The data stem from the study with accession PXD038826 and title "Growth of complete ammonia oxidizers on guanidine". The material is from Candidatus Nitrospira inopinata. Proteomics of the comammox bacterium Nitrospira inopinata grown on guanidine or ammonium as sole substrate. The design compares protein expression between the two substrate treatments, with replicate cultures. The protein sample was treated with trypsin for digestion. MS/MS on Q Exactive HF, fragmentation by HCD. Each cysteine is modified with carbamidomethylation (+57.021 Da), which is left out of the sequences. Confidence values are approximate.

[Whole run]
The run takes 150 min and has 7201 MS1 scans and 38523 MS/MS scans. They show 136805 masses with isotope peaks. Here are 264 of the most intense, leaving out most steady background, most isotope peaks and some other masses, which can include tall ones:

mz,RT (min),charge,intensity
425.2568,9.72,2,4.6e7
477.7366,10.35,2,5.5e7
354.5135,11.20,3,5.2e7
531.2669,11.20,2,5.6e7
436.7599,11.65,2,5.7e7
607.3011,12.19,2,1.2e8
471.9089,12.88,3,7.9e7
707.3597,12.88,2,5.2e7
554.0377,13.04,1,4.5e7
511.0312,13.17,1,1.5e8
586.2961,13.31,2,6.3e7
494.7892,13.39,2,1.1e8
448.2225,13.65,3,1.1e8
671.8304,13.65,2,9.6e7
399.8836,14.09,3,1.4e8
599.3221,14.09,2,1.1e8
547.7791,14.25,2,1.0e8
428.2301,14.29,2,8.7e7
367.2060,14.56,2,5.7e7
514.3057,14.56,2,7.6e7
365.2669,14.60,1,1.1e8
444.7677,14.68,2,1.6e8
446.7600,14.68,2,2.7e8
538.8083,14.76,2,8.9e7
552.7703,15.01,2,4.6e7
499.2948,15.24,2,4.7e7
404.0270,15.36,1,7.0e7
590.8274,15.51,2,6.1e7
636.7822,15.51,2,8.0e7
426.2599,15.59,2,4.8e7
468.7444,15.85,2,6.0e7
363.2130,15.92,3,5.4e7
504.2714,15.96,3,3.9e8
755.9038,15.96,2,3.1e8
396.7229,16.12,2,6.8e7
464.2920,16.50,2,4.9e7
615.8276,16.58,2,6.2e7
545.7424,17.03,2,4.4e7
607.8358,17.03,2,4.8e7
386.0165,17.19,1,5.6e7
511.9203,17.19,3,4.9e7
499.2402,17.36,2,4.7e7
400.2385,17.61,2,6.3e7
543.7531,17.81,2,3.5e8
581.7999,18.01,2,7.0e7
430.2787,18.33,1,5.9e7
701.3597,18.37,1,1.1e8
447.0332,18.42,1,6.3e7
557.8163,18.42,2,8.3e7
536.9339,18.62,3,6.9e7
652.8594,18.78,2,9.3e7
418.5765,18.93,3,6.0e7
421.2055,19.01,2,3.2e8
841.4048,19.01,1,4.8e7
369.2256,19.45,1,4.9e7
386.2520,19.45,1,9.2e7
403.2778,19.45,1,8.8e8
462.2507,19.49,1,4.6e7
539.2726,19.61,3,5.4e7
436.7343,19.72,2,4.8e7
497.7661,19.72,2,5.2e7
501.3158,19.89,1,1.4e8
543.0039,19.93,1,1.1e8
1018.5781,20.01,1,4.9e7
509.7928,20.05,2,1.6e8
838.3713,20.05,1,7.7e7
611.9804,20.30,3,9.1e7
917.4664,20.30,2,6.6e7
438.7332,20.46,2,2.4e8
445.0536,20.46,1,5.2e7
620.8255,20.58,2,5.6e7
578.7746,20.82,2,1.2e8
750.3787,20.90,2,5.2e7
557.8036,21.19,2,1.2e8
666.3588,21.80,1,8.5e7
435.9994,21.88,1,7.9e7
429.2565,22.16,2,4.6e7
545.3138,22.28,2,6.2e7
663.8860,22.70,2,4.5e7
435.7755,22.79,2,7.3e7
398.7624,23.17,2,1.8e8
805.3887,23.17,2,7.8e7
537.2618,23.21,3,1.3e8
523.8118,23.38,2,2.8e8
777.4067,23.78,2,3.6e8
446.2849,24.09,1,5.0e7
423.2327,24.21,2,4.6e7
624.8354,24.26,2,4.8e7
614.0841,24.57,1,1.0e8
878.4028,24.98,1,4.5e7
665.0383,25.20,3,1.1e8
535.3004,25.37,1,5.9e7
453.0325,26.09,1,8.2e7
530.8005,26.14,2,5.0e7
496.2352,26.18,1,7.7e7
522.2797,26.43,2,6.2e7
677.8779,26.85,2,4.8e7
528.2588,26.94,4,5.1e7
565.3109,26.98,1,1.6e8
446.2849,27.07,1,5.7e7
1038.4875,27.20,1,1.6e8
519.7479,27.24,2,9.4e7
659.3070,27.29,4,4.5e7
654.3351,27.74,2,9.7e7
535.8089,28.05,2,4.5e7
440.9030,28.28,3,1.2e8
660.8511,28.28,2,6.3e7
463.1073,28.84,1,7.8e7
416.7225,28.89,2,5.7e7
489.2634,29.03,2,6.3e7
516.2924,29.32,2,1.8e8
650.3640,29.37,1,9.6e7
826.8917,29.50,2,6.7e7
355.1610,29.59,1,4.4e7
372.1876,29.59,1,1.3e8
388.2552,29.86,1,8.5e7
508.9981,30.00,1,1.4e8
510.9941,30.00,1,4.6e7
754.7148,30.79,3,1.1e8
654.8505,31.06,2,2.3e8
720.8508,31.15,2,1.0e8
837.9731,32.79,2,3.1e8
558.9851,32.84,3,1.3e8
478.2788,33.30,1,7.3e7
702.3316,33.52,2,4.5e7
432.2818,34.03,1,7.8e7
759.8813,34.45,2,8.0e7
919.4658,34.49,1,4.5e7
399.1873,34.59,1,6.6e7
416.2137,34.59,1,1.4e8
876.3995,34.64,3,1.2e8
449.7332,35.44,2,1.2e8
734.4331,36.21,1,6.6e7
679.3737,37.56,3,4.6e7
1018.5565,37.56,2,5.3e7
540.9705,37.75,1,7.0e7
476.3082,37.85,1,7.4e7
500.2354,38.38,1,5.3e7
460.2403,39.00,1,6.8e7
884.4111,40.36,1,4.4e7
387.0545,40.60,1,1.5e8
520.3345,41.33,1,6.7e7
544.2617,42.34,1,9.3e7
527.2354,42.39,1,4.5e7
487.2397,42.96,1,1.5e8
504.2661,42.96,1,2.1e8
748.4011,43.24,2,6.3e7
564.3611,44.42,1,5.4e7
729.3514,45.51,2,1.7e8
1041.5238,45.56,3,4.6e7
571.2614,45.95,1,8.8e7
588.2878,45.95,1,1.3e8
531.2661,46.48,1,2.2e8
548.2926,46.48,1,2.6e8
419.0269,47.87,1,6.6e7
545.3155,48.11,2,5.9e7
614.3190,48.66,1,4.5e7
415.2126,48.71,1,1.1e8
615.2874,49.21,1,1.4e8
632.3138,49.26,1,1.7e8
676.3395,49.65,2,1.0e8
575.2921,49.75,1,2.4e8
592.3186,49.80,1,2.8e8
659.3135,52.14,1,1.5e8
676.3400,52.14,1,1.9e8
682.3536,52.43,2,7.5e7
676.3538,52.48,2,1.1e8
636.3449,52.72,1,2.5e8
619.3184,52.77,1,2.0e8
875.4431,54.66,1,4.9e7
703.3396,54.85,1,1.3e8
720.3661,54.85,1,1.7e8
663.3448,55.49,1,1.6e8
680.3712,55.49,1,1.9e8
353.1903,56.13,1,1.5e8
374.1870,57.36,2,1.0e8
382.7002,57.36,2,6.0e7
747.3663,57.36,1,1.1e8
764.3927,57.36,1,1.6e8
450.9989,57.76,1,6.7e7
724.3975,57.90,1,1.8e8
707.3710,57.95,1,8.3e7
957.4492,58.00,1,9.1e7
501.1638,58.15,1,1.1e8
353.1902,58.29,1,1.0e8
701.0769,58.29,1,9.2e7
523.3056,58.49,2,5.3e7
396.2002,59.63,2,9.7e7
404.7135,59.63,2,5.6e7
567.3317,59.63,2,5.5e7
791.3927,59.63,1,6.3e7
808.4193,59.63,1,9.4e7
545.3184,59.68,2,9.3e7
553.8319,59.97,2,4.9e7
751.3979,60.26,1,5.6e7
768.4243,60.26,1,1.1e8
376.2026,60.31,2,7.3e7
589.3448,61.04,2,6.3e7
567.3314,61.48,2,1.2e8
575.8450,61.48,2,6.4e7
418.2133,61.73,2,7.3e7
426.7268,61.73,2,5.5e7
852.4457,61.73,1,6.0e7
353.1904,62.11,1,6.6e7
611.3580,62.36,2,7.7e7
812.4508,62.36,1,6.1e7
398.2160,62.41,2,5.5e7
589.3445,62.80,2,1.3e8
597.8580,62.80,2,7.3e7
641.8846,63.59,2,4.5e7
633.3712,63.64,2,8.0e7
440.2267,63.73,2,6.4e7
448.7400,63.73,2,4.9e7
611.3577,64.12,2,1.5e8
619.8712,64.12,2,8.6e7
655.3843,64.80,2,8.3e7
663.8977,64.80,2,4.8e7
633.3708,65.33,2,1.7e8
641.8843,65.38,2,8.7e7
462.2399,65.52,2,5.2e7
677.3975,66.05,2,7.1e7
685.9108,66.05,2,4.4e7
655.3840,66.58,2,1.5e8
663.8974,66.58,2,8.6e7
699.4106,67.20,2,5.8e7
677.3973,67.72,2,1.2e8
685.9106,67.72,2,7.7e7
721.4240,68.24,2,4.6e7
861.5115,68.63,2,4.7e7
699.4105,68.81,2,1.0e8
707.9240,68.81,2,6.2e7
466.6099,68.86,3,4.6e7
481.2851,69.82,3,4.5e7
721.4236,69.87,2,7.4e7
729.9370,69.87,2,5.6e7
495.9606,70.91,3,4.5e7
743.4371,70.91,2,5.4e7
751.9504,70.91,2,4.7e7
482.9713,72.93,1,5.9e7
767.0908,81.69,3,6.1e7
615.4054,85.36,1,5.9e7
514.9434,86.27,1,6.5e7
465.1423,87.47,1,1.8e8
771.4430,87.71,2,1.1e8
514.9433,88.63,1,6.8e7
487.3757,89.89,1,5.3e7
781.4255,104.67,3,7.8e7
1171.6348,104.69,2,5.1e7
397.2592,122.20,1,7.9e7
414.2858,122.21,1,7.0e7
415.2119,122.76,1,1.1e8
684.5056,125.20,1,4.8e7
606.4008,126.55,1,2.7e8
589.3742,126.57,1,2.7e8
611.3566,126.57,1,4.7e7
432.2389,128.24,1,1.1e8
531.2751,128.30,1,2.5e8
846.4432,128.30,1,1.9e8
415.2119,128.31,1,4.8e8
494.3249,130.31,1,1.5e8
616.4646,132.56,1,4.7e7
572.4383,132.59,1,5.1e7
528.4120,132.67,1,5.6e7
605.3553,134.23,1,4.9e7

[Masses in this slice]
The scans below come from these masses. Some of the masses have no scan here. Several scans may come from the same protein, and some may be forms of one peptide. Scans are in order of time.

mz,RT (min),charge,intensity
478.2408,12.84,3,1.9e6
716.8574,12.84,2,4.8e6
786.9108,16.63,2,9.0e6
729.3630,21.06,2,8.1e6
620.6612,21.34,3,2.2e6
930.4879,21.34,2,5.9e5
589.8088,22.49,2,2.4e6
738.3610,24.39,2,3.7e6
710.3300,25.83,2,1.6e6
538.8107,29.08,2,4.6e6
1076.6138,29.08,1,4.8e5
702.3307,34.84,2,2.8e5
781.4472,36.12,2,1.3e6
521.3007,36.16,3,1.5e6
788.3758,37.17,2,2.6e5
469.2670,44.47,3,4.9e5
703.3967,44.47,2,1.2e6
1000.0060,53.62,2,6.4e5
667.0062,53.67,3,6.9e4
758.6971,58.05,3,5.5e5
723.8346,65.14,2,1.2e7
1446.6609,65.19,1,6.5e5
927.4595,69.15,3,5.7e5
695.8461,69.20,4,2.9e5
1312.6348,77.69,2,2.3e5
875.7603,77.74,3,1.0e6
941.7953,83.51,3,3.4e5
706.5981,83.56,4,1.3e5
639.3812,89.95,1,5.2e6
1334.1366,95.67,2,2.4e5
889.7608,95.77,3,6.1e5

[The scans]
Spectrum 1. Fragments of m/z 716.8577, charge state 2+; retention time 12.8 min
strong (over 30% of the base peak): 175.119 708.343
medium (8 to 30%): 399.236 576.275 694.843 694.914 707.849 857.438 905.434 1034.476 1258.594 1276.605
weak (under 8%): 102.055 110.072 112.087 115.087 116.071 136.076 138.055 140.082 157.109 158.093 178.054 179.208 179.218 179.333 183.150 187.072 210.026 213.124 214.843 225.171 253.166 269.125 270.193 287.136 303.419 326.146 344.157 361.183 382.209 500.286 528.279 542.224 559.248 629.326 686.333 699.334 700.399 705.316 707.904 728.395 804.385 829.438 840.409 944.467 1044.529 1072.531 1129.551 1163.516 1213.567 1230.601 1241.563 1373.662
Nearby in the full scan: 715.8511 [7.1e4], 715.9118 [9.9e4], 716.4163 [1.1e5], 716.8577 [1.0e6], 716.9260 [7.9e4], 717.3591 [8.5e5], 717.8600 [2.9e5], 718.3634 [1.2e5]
Match: RLEETVESQGER
ID confidence: 0.99
From: Lipopolysaccharide assembly protein A domain-containing protein (NITINOP_0661, A0A0S4KTD4, Candidatus Nitrospira)
Peak identities:
precursor-NH3(2+)	708.343
y1	175.119
b7	857.438
precursor-H2O(2+)	707.849
y5	576.275
y11	1276.605
y8	905.434
b11	1258.594
b3	399.236
y9	1034.476
y3-NH3	344.157
b6	728.395
y1-H2O	157.109
b4	528.279
R-NH3 immonium	112.087
b9	1072.531
y1-NH3	158.093
y10	1163.516
b8	944.467
a11	1230.601
b10	1129.551
b5	629.326
y6	705.316
b7-NH3	840.409
y7	804.385
a7	829.438
b2	270.193
y3	361.183
b11-NH3	1241.563
a9	1044.529
b3-NH3	382.209
E immonium	102.055
b2-NH3	253.166
internal-GE	187.072
a4	500.286
y2-NH3	287.136
a6	700.399
y5-NH3	559.248

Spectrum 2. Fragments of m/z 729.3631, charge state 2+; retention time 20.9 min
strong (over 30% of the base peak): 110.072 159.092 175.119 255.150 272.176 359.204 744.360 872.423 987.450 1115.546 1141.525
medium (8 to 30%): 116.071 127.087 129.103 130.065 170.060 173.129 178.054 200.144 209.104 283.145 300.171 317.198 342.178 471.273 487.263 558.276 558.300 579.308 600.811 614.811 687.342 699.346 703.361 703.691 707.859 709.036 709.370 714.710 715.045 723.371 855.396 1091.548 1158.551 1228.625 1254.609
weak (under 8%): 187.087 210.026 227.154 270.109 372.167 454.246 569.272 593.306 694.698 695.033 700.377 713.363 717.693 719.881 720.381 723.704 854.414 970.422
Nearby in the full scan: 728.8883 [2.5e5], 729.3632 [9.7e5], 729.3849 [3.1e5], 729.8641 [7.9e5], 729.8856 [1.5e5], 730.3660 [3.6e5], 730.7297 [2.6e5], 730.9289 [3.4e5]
Match: unidentified

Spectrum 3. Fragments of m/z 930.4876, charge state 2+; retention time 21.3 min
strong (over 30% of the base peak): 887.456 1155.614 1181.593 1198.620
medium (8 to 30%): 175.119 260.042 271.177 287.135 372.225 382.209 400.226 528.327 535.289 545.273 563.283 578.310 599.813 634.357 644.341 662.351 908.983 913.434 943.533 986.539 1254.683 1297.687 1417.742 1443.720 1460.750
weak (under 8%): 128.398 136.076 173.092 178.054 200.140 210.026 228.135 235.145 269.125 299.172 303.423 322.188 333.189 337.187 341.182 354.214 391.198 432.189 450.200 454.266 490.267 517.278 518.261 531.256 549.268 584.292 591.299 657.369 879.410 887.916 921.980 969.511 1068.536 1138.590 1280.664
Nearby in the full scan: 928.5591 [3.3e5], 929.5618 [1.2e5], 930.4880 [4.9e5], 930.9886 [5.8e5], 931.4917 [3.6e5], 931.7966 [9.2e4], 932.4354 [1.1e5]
Match: TAGGIYVPDSAK[+43.0058]EKPQR
ID confidence: 0.85
From: Co-chaperonin GroES (groS, A0A0S4KUC6, Candidatus Nitrospira)
Peak identities:
y10	1198.620
y10-NH3	1181.593
b6-H2O	545.273
b4	287.135
b5-H2O	382.209
b6	563.283
y4	528.327
a6	535.289
y8	986.539
y10(2+)	599.813
b14	1460.750
b7-H2O	644.341
y1	175.119
b7	662.351
b14-NH3	1443.720
a7	634.357
y11	1297.687
internal-GGIY	391.198
y8-NH3	969.511
Y immonium	136.076
b4-H2O	269.125
internal-AGGI	299.172
y11-NH3	1280.664
y10-NH3(2+)	591.299
internal-GGI	228.135
b2	173.092
precursor-NH3(2+)	921.980
y5	657.369
internal-KPQ	354.214

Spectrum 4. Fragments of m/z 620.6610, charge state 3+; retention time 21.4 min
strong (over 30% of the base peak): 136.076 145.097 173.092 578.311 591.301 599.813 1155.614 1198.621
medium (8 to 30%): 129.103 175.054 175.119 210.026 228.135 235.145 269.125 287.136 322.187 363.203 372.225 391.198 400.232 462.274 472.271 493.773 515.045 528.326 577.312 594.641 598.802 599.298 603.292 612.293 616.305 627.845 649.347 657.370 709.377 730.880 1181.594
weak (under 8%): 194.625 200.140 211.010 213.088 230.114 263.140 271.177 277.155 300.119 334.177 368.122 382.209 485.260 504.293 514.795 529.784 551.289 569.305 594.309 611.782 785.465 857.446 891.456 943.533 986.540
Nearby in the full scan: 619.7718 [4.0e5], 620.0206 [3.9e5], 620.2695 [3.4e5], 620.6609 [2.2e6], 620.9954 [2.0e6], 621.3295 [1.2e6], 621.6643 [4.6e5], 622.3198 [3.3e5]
The same neutral mass and time as scan 3, whose b2, b4, y4, y5, y8, y10 and y10(2+) recur. So it is probably the same peptide, though this scan can't settle it alone.
Match: no peptide assigned

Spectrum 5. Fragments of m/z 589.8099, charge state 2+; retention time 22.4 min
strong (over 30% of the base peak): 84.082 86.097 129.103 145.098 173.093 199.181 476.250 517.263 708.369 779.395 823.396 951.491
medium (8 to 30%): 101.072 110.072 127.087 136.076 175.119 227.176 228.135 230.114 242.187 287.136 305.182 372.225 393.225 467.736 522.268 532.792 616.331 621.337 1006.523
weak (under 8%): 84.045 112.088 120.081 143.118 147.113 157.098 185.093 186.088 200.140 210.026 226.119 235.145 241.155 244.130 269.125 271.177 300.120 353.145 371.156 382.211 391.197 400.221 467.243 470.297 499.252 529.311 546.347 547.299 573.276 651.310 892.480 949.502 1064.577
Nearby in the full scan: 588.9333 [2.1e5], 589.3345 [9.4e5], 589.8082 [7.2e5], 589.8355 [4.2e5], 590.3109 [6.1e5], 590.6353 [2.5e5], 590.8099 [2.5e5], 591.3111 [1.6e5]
Relative to scan 3, the neutral mass is about 681.36 Da lighter. Recurring here: scan 3's b2 and b4. Moved by the same mass: scan 3's y8 to 305.182 (y3 here), y10 to 517.263 (y5 here), y11 to 616.331 (y6 here).
Match: TAGGIYVPDSAK
ID confidence: 0.99
From: Co-chaperonin GroES (groS, A0A0S4KUC6, Candidatus Nitrospira)
Peak identities:
y5	517.263
L/I immonium	86.097
y1-H2O	129.103
a2	145.098
K-NH3 immonium	84.082
y7	779.395
b2	173.093
b4	287.136
y10	1006.523
y6	616.331
y3	305.182
Y immonium	136.076
a5	372.225
internal-GGI	228.135
b3	230.114
y5-H2O	499.252
internal-PDSA	371.156
internal-GGIY	391.197
b4-H2O	269.125
internal-PDS	300.120
y8	892.480
y2-H2O	200.140
y9	949.502
b5	400.221
y1	147.113
b5-H2O	382.211
internal-AGG	186.088

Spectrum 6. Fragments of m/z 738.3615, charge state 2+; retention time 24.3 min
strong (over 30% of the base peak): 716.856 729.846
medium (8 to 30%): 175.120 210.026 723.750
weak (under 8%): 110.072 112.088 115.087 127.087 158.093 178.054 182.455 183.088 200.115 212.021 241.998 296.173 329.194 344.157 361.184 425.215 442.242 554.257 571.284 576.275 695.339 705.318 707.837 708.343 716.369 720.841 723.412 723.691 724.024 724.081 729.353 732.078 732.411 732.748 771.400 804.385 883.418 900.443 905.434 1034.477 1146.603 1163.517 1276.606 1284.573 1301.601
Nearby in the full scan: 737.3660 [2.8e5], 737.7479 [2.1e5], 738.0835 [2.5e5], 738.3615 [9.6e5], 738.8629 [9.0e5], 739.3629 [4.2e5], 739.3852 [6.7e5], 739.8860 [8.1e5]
Against scan 1, this peptide measures about 43.01 Da heavier. Recurring here: that scan's y3, y5, y6, y7, y8, y9, y10 and y11. Moved by the same mass: that scan's b3 to 442.242, b4 to 571.284, b6 to 771.400, b7 to 900.443, b11 to 1301.601.
Match: [+43.0058]-RLEETVESQGER
ID confidence: 0.90
From: Lipopolysaccharide assembly protein A domain-containing protein (NITINOP_0661, A0A0S4KTD4, Candidatus Nitrospira)
Peak identities:
precursor-NH3(2+)	729.846
y1	175.120
y5	576.275
y8	905.434
y9	1034.477
y6	705.318
b7-NH3	883.418
y11	1276.606
precursor-H2O(2+)	729.353
b11-NH3	1284.573
y10	1163.517
y1-NH3	158.093
y7	804.385
b1	200.115
b7	900.443
y3-NH3	344.157
b3-NH3	425.215
R-NH3 immonium	112.088
b4-NH3	554.257
b3	442.242
b11	1301.601
b6	771.400
y3	361.184
b4	571.284
b2-NH3	296.173

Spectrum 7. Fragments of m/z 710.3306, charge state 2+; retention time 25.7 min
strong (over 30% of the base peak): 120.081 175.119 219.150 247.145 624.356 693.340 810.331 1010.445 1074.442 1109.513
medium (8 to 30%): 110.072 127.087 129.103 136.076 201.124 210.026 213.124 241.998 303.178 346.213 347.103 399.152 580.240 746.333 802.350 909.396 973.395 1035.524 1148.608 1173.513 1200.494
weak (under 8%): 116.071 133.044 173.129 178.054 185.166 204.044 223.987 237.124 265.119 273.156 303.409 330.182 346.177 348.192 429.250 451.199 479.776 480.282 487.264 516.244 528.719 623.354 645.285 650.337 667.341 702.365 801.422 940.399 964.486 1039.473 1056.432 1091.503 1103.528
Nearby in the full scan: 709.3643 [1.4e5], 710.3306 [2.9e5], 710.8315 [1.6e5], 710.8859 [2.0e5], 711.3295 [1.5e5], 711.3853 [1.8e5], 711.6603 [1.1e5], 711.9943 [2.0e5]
Match: VFVTYTEEM[+15.9949]ER
ID confidence: 0.99
From: Co-chaperonin GroES (groS, A0A0S4KUC6, Candidatus Nitrospira)
Peak identities:
b2	247.145
a2	219.150
y8-CH4SO	1010.445
F immonium	120.081
y8	1074.442
y9-CH4SO	1109.513
y1	175.119
y6	810.331
y7-CH4SO	909.396
y7	973.395
y6-CH4SO	746.333
y9	1173.513
internal-VT	201.124
Y immonium	136.076
b3	346.213
y4	580.240
y5-CH4SO	645.285
internal-TY-CO	237.124
internal-FVT-H2O	330.182
internal-VT-CO	173.129
internal-FVT	348.192
internal-TY	265.119
y8-H2O(2+)	528.719
y4-CH4SO	516.244
b4-H2O	429.250
y8-H2O	1056.432
y3	451.199

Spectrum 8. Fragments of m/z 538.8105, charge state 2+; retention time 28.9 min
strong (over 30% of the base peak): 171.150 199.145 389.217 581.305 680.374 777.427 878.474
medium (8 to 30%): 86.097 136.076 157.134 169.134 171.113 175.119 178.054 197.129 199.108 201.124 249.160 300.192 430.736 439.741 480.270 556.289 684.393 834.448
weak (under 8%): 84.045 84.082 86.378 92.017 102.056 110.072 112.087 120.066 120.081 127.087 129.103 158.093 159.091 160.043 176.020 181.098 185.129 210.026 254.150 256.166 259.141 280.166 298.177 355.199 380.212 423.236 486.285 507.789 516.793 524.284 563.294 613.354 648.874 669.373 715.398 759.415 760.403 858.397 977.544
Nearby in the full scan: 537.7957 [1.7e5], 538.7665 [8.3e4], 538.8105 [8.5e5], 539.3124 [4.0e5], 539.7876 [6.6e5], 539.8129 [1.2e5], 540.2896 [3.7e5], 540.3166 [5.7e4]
Match: VVTPVGTFTR
ID confidence: 0.99
From: Putative Fumarylacetoacetase (NITINOP_0951, A0A0S4KU24, Candidatus Nitrospira)
Peak identities:
y7	777.427
a2	171.150
b2	199.145
y5	581.305
y7(2+)	389.217
y8	878.474
y6	680.374
internal-PV-CO	169.134
y1	175.119
y8(2+)	439.741
internal-PV	197.129
b3	300.192
y8-H2O(2+)	430.736
internal-TP-CO	171.113
internal-VT	201.124
internal-TP	199.108
y9-H2O(2+)	480.270
y4	524.284
internal-TP-H2O	181.098
internal-VTP	298.177
y7-H2O(2+)	380.212
y3	423.236
y7-NH3	760.403
F immonium	120.081
y1-NH3	158.093
y7-H2O	759.415
internal-VTP-H2O	280.166
R-NH3 immonium	112.087
y5-H2O	563.294
internal-PVG	254.150
y2-NH3	259.141
internal-TPVG	355.199
y9	977.544

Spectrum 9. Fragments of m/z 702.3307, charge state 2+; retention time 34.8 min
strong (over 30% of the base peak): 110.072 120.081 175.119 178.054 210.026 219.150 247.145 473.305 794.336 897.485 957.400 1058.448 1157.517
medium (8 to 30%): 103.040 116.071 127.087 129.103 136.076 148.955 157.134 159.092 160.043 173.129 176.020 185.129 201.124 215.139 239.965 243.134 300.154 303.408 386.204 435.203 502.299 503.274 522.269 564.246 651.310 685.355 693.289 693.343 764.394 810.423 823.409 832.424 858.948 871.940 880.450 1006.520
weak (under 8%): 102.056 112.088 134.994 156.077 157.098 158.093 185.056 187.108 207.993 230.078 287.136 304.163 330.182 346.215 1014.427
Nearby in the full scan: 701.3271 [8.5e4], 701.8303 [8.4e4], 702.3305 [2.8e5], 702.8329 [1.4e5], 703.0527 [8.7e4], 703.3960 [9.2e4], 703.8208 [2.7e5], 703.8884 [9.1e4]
Compared with scan 7, this peptide measures about 16.00 Da lighter. Shared peaks include scan 7's b2, b3 and y1. Moved by the same mass: scan 7's y3 to 435.203, y4 to 564.246, y6 to 794.336, y7 to 957.400, y8 to 1058.448.
Match: VFVTYTEEMER
ID confidence: 0.99
From: Co-chaperonin GroES (groS, A0A0S4KUC6, Candidatus Nitrospira)
Peak identities:
b2	247.145
a2	219.150
y8	1058.448
y1	175.119
F immonium	120.081
y9	1157.517
y6	794.336
y7	957.400
Y immonium	136.076
internal-VT-CO	173.129
internal-VT	201.124
y4	564.246
y5	693.289
y3	435.203
R-NH3 immonium	112.088
E immonium	102.056
y1-NH3	158.093
y2	304.163
b3	346.215
y2-NH3	287.136

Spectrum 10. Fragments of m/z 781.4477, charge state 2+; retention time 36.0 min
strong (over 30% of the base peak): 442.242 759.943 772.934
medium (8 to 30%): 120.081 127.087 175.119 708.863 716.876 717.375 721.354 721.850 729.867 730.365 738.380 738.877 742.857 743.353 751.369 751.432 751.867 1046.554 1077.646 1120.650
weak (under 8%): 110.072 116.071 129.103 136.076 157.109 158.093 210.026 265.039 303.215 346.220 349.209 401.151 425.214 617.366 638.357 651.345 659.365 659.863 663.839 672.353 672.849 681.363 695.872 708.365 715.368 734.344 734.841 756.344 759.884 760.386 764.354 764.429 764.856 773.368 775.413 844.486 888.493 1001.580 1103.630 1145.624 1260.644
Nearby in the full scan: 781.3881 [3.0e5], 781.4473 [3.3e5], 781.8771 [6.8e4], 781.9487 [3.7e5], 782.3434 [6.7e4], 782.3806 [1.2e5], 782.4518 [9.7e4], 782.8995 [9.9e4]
Match: RAVDYAVLLGSK[+43.0058]AR
ID confidence: 0.40
From: Putative Fumarylacetoacetase (NITINOP_0951, A0A0S4KU24, Candidatus Nitrospira), if the peptide is right
Peak identities:
precursor-NH3(2+)	772.934
b4	442.242
y1	175.119
y10	1120.650
y1-H2O	157.109
b4-NH3	425.214
y12-NH3(2+) M+1	659.863
b8	888.493
y12-NH3(2+)	659.365
b7	775.413
y10-NH3	1103.630
b9	1001.580
b11	1145.624
Y immonium	136.076
y1-NH3	158.093

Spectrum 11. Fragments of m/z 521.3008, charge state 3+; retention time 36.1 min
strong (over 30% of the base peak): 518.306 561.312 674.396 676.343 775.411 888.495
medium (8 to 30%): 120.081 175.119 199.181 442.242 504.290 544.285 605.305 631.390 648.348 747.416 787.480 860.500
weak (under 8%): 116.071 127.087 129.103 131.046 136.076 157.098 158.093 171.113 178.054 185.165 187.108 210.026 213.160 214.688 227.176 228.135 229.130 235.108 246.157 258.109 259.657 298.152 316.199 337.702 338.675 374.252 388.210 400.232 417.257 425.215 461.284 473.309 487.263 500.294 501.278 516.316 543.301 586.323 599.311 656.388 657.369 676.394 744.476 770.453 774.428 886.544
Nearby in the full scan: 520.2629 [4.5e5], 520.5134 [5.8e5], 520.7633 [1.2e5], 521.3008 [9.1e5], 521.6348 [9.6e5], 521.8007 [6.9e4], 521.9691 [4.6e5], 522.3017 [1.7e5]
Match: RAVDYAVLLGSK[+43.0058]AR
ID confidence: 0.90
From: Putative Fumarylacetoacetase (NITINOP_0951, A0A0S4KU24, Candidatus Nitrospira)
Peak identities:
y5	561.312
b7	775.411
b6	676.343
y6	674.396
b8	888.495
a7	747.416
b4	442.242
b5	605.305
y7	787.480
a8	860.500
y1	175.119
y5-NH3	544.285
y4	504.290
a6	648.348
internal-LL-CO	199.181
y2	246.157
Y immonium	136.076
y6-NH3	657.369
b6(2+)	338.675
b7(2+)	388.210
y3	417.257
internal-LL	227.176
internal-YA	235.108
internal-VL-CO	185.165
y7-NH3	770.453
y5-H2O	543.301
y4-NH3	487.263
y6(2+)	337.702
internal-AV	171.113
y2-NH3	229.130
internal-VL	213.160
y8	886.544
y1-NH3	158.093
b4-NH3	425.215
y3-NH3	400.232
y6-H2O	656.388

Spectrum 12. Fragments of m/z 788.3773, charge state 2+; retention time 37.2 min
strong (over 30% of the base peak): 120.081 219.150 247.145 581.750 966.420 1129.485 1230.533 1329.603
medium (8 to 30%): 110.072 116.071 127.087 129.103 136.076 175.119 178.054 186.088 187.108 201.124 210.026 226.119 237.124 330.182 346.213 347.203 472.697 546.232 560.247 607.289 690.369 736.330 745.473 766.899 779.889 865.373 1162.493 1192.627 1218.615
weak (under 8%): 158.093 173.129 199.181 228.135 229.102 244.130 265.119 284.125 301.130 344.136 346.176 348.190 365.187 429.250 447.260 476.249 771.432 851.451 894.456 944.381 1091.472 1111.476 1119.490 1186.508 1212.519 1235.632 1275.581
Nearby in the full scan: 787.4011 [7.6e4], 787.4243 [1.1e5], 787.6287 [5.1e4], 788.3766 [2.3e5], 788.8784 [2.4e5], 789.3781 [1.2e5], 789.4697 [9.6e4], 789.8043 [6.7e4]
Relative to scan 9, the neutral mass is about 172.09 Da heavier. Recurring here: scan 9's b2 and b3. Shifted by that mass: that scan's y1 to 347.203 (y3 here), y2 to 476.249 (y4 here), y3 to 607.289 (y5 here), y4 to 736.330 (y6 here), y5 to 865.373 (y7 here).
Match: VFVTYTEEMERTA
ID confidence: 0.99
From: Co-chaperonin GroES (groS, A0A0S4KUC6, Candidatus Nitrospira)
Peak identities:
b2	247.145
a2	219.150
y10	1230.533
F immonium	120.081
y8	966.420
y9	1129.485
y11	1329.603
y7	865.373
y6	736.330
Y immonium	136.076
internal-EMER	546.232
y5	607.289
internal-VT	201.124
internal-FVT-H2O	330.182
y3	347.203
internal-TY-CO	237.124
b3	346.213
y4	476.249
internal-VT-CO	173.129
b4-H2O	429.250
y10-H2O	1212.519
internal-TY	265.119
b4	447.260
internal-FVT	348.190
y9-H2O	1111.476

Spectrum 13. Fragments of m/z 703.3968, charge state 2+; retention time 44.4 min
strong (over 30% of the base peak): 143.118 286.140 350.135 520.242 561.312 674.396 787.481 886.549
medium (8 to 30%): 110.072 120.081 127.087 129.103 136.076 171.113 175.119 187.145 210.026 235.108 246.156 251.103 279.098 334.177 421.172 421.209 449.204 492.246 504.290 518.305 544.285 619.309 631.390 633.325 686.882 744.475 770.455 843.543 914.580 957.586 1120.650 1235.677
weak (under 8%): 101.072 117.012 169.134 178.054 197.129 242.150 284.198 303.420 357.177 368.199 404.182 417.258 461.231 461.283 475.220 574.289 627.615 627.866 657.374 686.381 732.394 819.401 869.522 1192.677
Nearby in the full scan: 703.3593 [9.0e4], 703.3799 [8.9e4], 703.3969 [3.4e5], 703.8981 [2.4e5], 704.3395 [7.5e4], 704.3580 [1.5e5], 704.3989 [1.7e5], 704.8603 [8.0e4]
Compared with scan 11, the neutral mass is about 156.10 Da lighter. The peaks in common include scan 11's y1, y2, y3, y4, y5, y6, y7 and y8. Shifted by that mass: that scan's b4 to 286.140 (b3 here), b5 to 449.204 (b4 here), b6 to 520.242 (b5 here), b7 to 619.309 (b6 here), b8 to 732.394 (b7 here).
Match: AVDYAVLLGSK[+43.0058]AR
ID confidence: 0.90
From: Putative Fumarylacetoacetase (NITINOP_0951, A0A0S4KU24, Candidatus Nitrospira)
Peak identities:
y5	561.312
y7	787.481
y6	674.396
y8	886.549
b3	286.140
b5	520.242
internal-DYA	350.135
a2	143.118
y1	175.119
b2	171.113
y9	957.586
b4	449.204
y4	504.290
b6	619.309
Y immonium	136.076
internal-DY	279.098
internal-DY-CO	251.103
y5-NH3	544.285
a4	421.209
internal-YA	235.108
y2	246.156
y11	1235.677
internal-YAV	334.177
a5	492.246
y7-NH3	770.455
y10	1120.650
y8-NH3	869.522
y3	417.258
b7	732.394
y6-NH3	657.374
internal-AVL	284.198

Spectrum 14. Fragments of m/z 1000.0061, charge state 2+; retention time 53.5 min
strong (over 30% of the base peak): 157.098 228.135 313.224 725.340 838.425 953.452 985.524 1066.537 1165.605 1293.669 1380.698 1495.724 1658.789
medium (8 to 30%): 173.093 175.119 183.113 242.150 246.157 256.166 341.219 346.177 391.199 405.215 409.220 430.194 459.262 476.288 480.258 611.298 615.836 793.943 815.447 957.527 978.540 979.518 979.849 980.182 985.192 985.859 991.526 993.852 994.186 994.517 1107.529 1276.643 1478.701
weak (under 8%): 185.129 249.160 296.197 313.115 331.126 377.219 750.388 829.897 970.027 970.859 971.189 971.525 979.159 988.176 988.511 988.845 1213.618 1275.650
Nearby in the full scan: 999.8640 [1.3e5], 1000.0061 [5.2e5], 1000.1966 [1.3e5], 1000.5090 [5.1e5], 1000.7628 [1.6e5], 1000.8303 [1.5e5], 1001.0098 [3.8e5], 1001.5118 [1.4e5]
Match: VGALYDSQVIDINMAYAR
ID confidence: 0.99
From: Putative Fumarylacetoacetase (NITINOP_0951, A0A0S4KU24, Candidatus Nitrospira)
Peak identities:
y13	1495.724
y9	1066.537
b3	228.135
y8	953.452
y7	838.425
y14	1658.789
y12	1380.698
y10	1165.605
b2	157.098
y6	725.340
y11	1293.669
a4	313.224
y1	175.119
internal-GAL	242.150
b4	341.219
y4	480.258
y3	409.220
internal-GALY	405.215
y2	246.157
y13-NH3	1478.701
y11-NH3	1276.643
y5	611.298
internal-DSQV	430.194
internal-DSQ	331.126
y14(2+)	829.897
internal-AL	185.129
internal-DSQ-H2O	313.115
y11-H2O	1275.650

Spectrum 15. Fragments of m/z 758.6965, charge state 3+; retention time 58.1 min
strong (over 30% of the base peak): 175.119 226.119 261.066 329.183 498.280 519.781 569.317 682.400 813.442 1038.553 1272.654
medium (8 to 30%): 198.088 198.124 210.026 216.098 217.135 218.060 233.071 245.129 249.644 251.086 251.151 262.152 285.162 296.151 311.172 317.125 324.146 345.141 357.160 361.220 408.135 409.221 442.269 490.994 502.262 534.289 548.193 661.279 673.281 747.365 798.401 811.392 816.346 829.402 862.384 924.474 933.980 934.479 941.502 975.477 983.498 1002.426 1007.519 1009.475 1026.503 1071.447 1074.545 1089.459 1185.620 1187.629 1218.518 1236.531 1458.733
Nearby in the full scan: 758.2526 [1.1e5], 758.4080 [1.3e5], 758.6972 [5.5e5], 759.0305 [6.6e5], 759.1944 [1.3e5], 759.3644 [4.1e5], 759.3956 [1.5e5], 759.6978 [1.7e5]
Match: [+43.0058]-GCFGTIHWSFPQMIAHVSR
ID confidence: 0.90
From: Putative Fumarylacetoacetase (NITINOP_0951, A0A0S4KU24, Candidatus Nitrospira)
Peak identities:
y5	569.317
y9	1038.553
y7	813.442
y6	682.400
b2	261.066
internal-PQ	226.119
y9(2+)	519.781
y4	498.280
y11	1272.654
y1	175.119
y8	941.502
b10	1236.531
b10-H2O	1218.518
b9	1089.459
y12	1458.733
y3	361.220
internal-HW	324.146
b7	816.346
y4(2+)	249.644
y13(2+)	798.401
y2	262.152
y10	1185.620
y16(2+) M+1	934.479
b9-H2O	1071.447
b5-H2O	548.193
internal-PQM	357.160
internal-FP-CO	217.135
a2	233.071
b3	408.135
y8-NH3	924.474
b8	1002.426
internal-GTIH	409.221
y16(2+)	933.980
internal-HW-CO	296.151
y17(2+)	1007.519
y5(2+)	285.162
internal-FP	245.129
internal-IH	251.151
internal-PQ-CO	198.124
b6-H2O	661.279

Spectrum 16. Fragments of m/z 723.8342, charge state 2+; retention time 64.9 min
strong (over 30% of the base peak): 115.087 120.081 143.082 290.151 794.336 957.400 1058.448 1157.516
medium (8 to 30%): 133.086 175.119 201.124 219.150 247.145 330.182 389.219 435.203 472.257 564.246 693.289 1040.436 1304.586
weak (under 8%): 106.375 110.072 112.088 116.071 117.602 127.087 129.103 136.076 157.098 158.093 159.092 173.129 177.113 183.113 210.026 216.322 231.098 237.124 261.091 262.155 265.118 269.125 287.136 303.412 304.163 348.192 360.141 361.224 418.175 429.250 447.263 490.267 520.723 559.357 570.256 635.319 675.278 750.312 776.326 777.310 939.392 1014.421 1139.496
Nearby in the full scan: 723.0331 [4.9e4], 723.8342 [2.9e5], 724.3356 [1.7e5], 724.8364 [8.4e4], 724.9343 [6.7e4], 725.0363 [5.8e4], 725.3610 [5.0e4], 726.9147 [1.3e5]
Relative to scan 9, the neutral mass is about 43.01 Da heavier. Shared peaks include that scan's y2, y3, y4, y5, y6, y7, y8 and y9. Moved by the same mass: that scan's b2 to 290.151, b3 to 389.219.
Match: [+43.0058]-VFVTYTEEMER
ID confidence: 0.90
From: Co-chaperonin GroES (groS, A0A0S4KUC6, Candidatus Nitrospira)
Peak identities:
F immonium	120.081
y8	1058.448
b2	290.151
y7	957.400
b1	143.082
y6	794.336
a1	115.087
y9	1157.516
internal-FV-CO	219.150
y1	175.119
y10	1304.586
internal-FV	247.145
b3	389.219
y4	564.246
internal-FVT-H2O	330.182
y5	693.289
b4-H2O	472.257
y3	435.203
internal-VT	201.124
y8-H2O	1040.436
internal-FVT	348.192
y2	304.163
Y immonium	136.076
internal-TY-CO	237.124
b4	490.267
y3-NH3	418.175
internal-TEE	360.141
a3	361.224
internal-TY	265.118
y1-NH3	158.093
y7-H2O	939.392
y9-H2O	1139.496
y8-H2O(2+)	520.723
a2	262.155
y2-NH3	287.136
y6-H2O	776.326
internal-VT-CO	173.129
y5-H2O	675.278
b5-H2O	635.319
internal-VT-H2O	183.113
internal-EM	261.091
internal-TE	231.098
R-NH3 immonium	112.088
y9-H2O(2+)	570.256
y6-NH3	777.310

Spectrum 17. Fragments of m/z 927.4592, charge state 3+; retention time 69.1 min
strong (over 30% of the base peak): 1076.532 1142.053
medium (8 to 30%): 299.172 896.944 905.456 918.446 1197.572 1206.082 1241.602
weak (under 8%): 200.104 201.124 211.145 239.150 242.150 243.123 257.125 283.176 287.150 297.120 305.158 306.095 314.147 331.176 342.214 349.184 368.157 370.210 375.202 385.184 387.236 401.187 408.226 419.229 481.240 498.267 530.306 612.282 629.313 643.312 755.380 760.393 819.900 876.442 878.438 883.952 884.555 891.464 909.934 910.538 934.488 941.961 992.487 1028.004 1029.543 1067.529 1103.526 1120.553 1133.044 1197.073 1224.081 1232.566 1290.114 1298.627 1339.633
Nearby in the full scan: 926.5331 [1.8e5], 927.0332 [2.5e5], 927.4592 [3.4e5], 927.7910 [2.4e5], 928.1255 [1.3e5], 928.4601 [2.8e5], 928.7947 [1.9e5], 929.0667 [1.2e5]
Match: LANAQMPATMLEFLEGEASTMAAARR
ID confidence: 0.99
From: Putative Fumarylacetoacetase (NITINOP_0951, A0A0S4KU24, Candidatus Nitrospira)
Peak identities:
y20(2+)	1076.532
y21(2+)	1142.053
y22(2+)	1206.082
y23(2+)	1241.602
y22-NH3(2+)	1197.572
b3	299.172
internal-NAQ	314.147
b4	370.210
y11	1120.553
y18(2+)	992.487
y19(2+)	1028.004
y14(2+)	755.380
b6-NH3	612.282
y24(2+)	1298.627
y20-H2O(2+)	1067.529
internal-ANA	257.125
y17(2+)	941.961
b5	498.267
internal-AQ	200.104
b5-NH3	481.240
y9	934.488
a4	342.214
y22-H2O(2+)	1197.073
y12-NH3	1232.566
y16(2+)	876.442
y15(2+)	819.900
b6	629.313
y11-NH3	1103.526
internal-PATMLE	643.312
y21-H2O(2+)	1133.044
internal-ANAQ	385.184
y24-NH3(2+)	1290.114
internal-MPAT	401.187

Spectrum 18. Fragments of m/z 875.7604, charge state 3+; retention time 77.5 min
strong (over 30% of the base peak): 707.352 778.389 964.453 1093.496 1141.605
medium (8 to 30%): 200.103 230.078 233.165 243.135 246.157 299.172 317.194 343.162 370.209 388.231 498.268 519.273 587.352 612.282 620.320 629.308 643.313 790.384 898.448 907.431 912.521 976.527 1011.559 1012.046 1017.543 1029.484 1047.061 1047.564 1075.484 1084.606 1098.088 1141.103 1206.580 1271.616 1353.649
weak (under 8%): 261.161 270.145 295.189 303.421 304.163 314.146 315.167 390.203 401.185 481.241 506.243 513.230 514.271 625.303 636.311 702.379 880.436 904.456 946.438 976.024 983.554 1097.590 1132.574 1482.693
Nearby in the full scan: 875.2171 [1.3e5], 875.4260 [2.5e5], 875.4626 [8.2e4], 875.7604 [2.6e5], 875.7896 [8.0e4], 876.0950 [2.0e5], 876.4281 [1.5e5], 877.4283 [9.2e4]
Match: LANAQMPATMLEFLEGEASTMAAAR with an M+1 precursor
ID confidence: 0.99
From: Putative Fumarylacetoacetase (NITINOP_0951, A0A0S4KU24, Candidatus Nitrospira)
Peak identities:
y10	964.453
y11	1093.496
y7	707.352
y8	778.389
internal-PATMLE	643.313
b6	629.308
y6	620.320
y9	907.431
b6-NH3	612.282
y12	1206.580
y4	388.231
internal-LE	243.135
y5	519.273
b12	1271.616
b10	1029.484
internal-AQ	200.103
y3	317.194
b5	498.268
b4	370.209
b9	898.448
y13	1353.649
internal-FL-CO	233.165
y2	246.157
b3	299.172
y11-H2O	1075.484
b9-H2O	880.436
b5-NH3	481.241
internal-PATML	514.271
internal-FL	261.161
internal-LEF	390.203
y10-H2O	946.438
internal-PAT	270.145
y14	1482.693
internal-NAQ	314.146
internal-MPAT	401.185

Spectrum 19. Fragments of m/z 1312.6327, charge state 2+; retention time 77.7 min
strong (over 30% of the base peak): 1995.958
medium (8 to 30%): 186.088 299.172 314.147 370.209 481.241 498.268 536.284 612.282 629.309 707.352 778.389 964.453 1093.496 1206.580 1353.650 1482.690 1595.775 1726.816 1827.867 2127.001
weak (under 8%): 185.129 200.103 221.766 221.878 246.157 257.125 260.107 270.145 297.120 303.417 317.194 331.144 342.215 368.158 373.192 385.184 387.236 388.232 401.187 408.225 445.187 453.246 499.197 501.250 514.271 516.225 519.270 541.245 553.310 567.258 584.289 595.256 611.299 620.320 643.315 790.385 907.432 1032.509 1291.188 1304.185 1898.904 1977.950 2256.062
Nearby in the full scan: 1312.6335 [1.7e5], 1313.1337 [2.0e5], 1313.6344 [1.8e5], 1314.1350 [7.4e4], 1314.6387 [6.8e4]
Relative to scan 17, the neutral mass is about 156.10 Da lighter. Recurring here: that scan's b3, b4, b5 and b6. Moved by the same mass: that scan's y9 to 778.389 (y8 here), y11 to 964.453 (y10 here).
Match: LANAQMPATMLEFLEGEASTMAAAR
ID confidence: 0.99
From: Putative Fumarylacetoacetase (NITINOP_0951, A0A0S4KU24, Candidatus Nitrospira)
Peak identities:
y19	1995.958
y10	964.453
y11	1093.496
y13	1353.650
y14	1482.690
b6-NH3	612.282
y15	1595.775
y20	2127.001
y12	1206.580
b3	299.172
y16	1726.816
b4	370.209
y8	778.389
y17	1827.867
internal-NAQ	314.147
b5	498.268
b5-NH3	481.241
b6	629.309
y7	707.352
internal-AN	186.088
internal-PATMLE	643.315
y19-H2O	1977.950
y4	388.232
a4	342.215
internal-ANAQ	385.184
internal-ANA	257.125
y6	620.320
y18	1898.904
y3	317.194
y2	246.157
y9	907.432
b6-H2O	611.299
y5	519.270
internal-PAT	270.145
internal-AQ	200.103
internal-MPAT	401.187
b2	185.129
internal-PATML	514.271
internal-AQM	331.144
internal-NAQM	445.187
internal-QM	260.107

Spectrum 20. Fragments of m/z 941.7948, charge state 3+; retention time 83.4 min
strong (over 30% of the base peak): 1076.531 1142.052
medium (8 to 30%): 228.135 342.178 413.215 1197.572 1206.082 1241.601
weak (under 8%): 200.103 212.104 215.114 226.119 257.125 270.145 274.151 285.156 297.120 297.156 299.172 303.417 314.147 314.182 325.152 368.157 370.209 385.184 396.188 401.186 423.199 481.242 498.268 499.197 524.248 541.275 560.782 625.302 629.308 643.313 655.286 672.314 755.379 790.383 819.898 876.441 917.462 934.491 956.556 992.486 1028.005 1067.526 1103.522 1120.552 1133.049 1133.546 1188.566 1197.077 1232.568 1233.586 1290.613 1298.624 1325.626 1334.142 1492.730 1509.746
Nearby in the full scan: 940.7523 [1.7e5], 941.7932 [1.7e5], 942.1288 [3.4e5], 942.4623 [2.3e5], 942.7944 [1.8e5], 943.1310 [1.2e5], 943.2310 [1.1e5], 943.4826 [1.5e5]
Compared with scan 17, the neutral mass is about 43.01 Da heavier. The peaks in common include that scan's y16(2+), y18(2+), y19(2+), y20(2+), y21(2+), y22(2+), y23(2+) and y24(2+). Moved by the same mass: that scan's b3 to 342.178, b4 to 413.215, b5 to 541.275, b6 to 672.314.
Match: [+43.0058]-LANAQMPATMLEFLEGEASTMAAARR
ID confidence: 0.75
From: Putative Fumarylacetoacetase (NITINOP_0951, A0A0S4KU24, Candidatus Nitrospira), if the peptide is right
Peak identities:
y20(2+)	1076.531
y21(2+)	1142.052
y22(2+)	1206.082
b4	413.215
b3	342.178
y22-NH3(2+)	1197.572
y23(2+)	1241.601
b2	228.135
internal-ANA	257.125
y18(2+)	992.486
internal-NAQ	314.147
y14(2+)	755.379
y24(2+)	1298.624
y19(2+)	1028.005
y11	1120.552
internal-ANAQ	385.184
y20-H2O(2+)	1067.526
y22-H2O(2+)	1197.077
b5-NH3	524.248
a3	314.182
y16(2+)	876.441
y25(2+)	1334.142
y21-NH3(2+)	1133.546
y9	934.491
y15(2+)	819.898
b6	672.314
internal-AQ	200.103
b5	541.275
b4-NH3	396.188
internal-PATMLE	643.313
y25-NH3(2+)	1325.626
y11-NH3	1103.522
y12-NH3	1232.568
b6-NH3	655.286
y14	1509.746
y21-H2O(2+)	1133.049
b3-NH3	325.152
y11(2+)	560.782
y14-NH3	1492.730
internal-PAT	270.145
internal-MPAT	401.186
y12(2+)	625.302
y9-NH3	917.462

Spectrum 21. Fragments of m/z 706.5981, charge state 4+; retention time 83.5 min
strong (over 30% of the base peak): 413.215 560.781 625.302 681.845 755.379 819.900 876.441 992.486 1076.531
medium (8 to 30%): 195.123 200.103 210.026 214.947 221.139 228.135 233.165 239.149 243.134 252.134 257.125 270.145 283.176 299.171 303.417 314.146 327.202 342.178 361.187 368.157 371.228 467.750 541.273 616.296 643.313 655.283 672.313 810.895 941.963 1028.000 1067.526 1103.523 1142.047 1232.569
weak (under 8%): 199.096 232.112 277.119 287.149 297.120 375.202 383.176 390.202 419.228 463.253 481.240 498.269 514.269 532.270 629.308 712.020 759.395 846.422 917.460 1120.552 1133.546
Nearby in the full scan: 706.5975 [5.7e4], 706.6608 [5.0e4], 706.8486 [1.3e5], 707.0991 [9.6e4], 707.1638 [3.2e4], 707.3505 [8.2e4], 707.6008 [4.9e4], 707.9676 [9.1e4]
Compared with scan 17, the neutral mass is about 43.01 Da heavier. Shared peaks include that scan's y14(2+), y15(2+), y16(2+), y17(2+), y18(2+), y19(2+), y20(2+) and y21(2+). Moved by the same mass: scan 17's b3 to 342.178, b4 to 413.215, b5 to 541.273, b6 to 672.313.
Match: [+43.0058]-LANAQMPATMLEFLEGEASTMAAARR
ID confidence: 0.80
From: Putative Fumarylacetoacetase (NITINOP_0951, A0A0S4KU24, Candidatus Nitrospira), if the peptide is right
Peak identities:
y14(2+)	755.379
y15(2+)	819.900
y20(2+)	1076.531
y12(2+)	625.302
y11(2+)	560.781
y13(2+)	681.845
y16(2+)	876.441
y18(2+)	992.486
b4	413.215
b6	672.313
b3	342.178
b2	228.135
y17(2+)	941.963
y15-H2O(2+)	810.895
y9(2+)	467.750
internal-PAT-H2O	252.134
internal-ANA	257.125
y20-H2O(2+)	1067.526
b5	541.273
internal-NAQ	314.146
internal-LE	243.134
y21(2+)	1142.047
b6-NH3	655.283
internal-AQ	200.103
y19(2+)	1028.000
internal-PAT	270.145
y12-H2O(2+)	616.296
y12-NH3	1232.569
internal-PATMLE	643.313
y11-NH3	1103.523
internal-LEF	390.202
internal-EF	277.119
y8-NH3	846.422
internal-PATML	514.269
y9-NH3	917.460
y10(2+)	532.270
y7-NH3	759.395
y11	1120.552
y21-NH3(2+)	1133.546

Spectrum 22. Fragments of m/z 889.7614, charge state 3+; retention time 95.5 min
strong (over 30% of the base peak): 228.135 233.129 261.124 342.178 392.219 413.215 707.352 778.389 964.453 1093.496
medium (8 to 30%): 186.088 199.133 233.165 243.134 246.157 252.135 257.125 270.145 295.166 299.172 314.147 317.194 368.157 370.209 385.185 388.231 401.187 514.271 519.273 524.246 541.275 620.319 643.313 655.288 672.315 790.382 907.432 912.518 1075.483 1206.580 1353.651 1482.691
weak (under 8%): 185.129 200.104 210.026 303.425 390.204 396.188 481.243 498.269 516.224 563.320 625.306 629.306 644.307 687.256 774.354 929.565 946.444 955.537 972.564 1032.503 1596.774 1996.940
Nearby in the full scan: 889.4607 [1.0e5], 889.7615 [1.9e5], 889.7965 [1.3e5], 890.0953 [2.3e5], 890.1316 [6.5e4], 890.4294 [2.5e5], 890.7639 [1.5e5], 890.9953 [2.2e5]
Against scan 19, this peptide measures about 43.01 Da heavier. The peaks in common include scan 19's y7, y8, y9, y10, y11, y12, y13 and y14. Shifted by that mass: that scan's b2 to 228.135, b3 to 342.178, b4 to 413.215, b5 to 541.275, b6 to 672.315.
Match: [+43.0058]-LANAQMPATMLEFLEGEASTMAAAR
ID confidence: 0.85
From: Putative Fumarylacetoacetase (NITINOP_0951, A0A0S4KU24, Candidatus Nitrospira)
Peak identities:
y10	964.453
b4	413.215
y11	1093.496
y7	707.352
y8	778.389
b3	342.178
b2	228.135
internal-PATMLE	643.313
y12	1206.580
y6	620.319
y9	907.432
b6	672.315
y13	1353.651
y3	317.194
y4	388.231
b5	541.275
y5	519.273
internal-AN	186.088
internal-NAQ	314.147
internal-LE	243.134
y2	246.157
internal-PATML	514.271
internal-PAT-H2O	252.135
internal-ANAQ	385.185
y14	1482.691
internal-MPAT	401.187
internal-PAT	270.145
internal-ANA	257.125
y11-H2O	1075.483
b5-NH3	524.246
b6-NH3	655.288
internal-AQ	200.104
internal-LEF	390.204
b4-NH3	396.188
y10-H2O	946.444

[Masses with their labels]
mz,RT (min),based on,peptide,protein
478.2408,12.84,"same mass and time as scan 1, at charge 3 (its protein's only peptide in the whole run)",RLEETVESQGER,Lipopolysaccharide assembly protein A domain-containing protein (A0A0S4KTD4) (rests on one peptide)
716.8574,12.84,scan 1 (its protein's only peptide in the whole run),RLEETVESQGER,Lipopolysaccharide assembly protein A domain-containing protein (A0A0S4KTD4) (rests on one peptide)
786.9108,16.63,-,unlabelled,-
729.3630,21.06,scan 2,unlabelled,-
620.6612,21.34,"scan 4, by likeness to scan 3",TAGGIYVPDSAK[+43.0058]EKPQR,groS
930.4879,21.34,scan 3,TAGGIYVPDSAK[+43.0058]EKPQR,groS
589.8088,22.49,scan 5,TAGGIYVPDSAK,groS
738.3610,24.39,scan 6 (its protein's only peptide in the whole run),[+43.0058]-RLEETVESQGER,Lipopolysaccharide assembly protein A domain-containing protein (A0A0S4KTD4) (rests on one peptide)
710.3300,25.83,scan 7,VFVTYTEEM[+15.9949]ER,groS
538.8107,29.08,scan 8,VVTPVGTFTR,Putative Fumarylacetoacetase (A0A0S4KU24)
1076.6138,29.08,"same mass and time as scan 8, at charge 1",VVTPVGTFTR,Putative Fumarylacetoacetase (A0A0S4KU24)
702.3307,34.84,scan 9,VFVTYTEEMER,groS
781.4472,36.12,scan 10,RAVDYAVLLGSK[+43.0058]AR (only a guess),"Putative Fumarylacetoacetase (A0A0S4KU24), if the peptide is right"
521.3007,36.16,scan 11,RAVDYAVLLGSK[+43.0058]AR,Putative Fumarylacetoacetase (A0A0S4KU24)
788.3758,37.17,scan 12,VFVTYTEEMERTA,groS
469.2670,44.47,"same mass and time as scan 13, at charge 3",AVDYAVLLGSK[+43.0058]AR,Putative Fumarylacetoacetase (A0A0S4KU24)
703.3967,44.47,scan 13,AVDYAVLLGSK[+43.0058]AR,Putative Fumarylacetoacetase (A0A0S4KU24)
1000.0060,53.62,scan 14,VGALYDSQVIDINMAYAR,Putative Fumarylacetoacetase (A0A0S4KU24)
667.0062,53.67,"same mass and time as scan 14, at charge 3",VGALYDSQVIDINMAYAR,Putative Fumarylacetoacetase (A0A0S4KU24)
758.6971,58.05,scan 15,[+43.0058]-GCFGTIHWSFPQMIAHVSR,Putative Fumarylacetoacetase (A0A0S4KU24)
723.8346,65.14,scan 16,[+43.0058]-VFVTYTEEMER,groS
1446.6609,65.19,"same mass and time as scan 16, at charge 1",[+43.0058]-VFVTYTEEMER,groS
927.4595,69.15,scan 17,LANAQMPATMLEFLEGEASTMAAARR,Putative Fumarylacetoacetase (A0A0S4KU24)
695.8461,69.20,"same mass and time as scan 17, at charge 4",LANAQMPATMLEFLEGEASTMAAARR,Putative Fumarylacetoacetase (A0A0S4KU24)
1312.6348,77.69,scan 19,LANAQMPATMLEFLEGEASTMAAAR,Putative Fumarylacetoacetase (A0A0S4KU24)
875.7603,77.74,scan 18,LANAQMPATMLEFLEGEASTMAAAR with an M+1 precursor,Putative Fumarylacetoacetase (A0A0S4KU24)
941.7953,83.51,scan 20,[+43.0058]-LANAQMPATMLEFLEGEASTMAAARR (uncertain),"Putative Fumarylacetoacetase (A0A0S4KU24), if the peptide is right"
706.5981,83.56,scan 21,[+43.0058]-LANAQMPATMLEFLEGEASTMAAARR (uncertain),"Putative Fumarylacetoacetase (A0A0S4KU24), if the peptide is right"
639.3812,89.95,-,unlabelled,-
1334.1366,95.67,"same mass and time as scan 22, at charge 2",[+43.0058]-LANAQMPATMLEFLEGEASTMAAAR,Putative Fumarylacetoacetase (A0A0S4KU24)
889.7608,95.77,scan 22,[+43.0058]-LANAQMPATMLEFLEGEASTMAAAR,Putative Fumarylacetoacetase (A0A0S4KU24)

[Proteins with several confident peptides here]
- Scans 3, 5, 7, 9, 12 and 16: 4 peptides of Co-chaperonin GroES (groS, A0A0S4KUC6, Candidatus Nitrospira). These scans cover residues 22-49 of its 101 residues.
- Scans 8, 11, 13, 14, 15, 17, 18, 19 and 22: 7 peptides of Putative Fumarylacetoacetase (NITINOP_0951, A0A0S4KU24, Candidatus Nitrospira). These scans cover residues 8-35, 48-86 and 258-276 of its 327 residues. Scans 10, 20 and 21 may belong here too.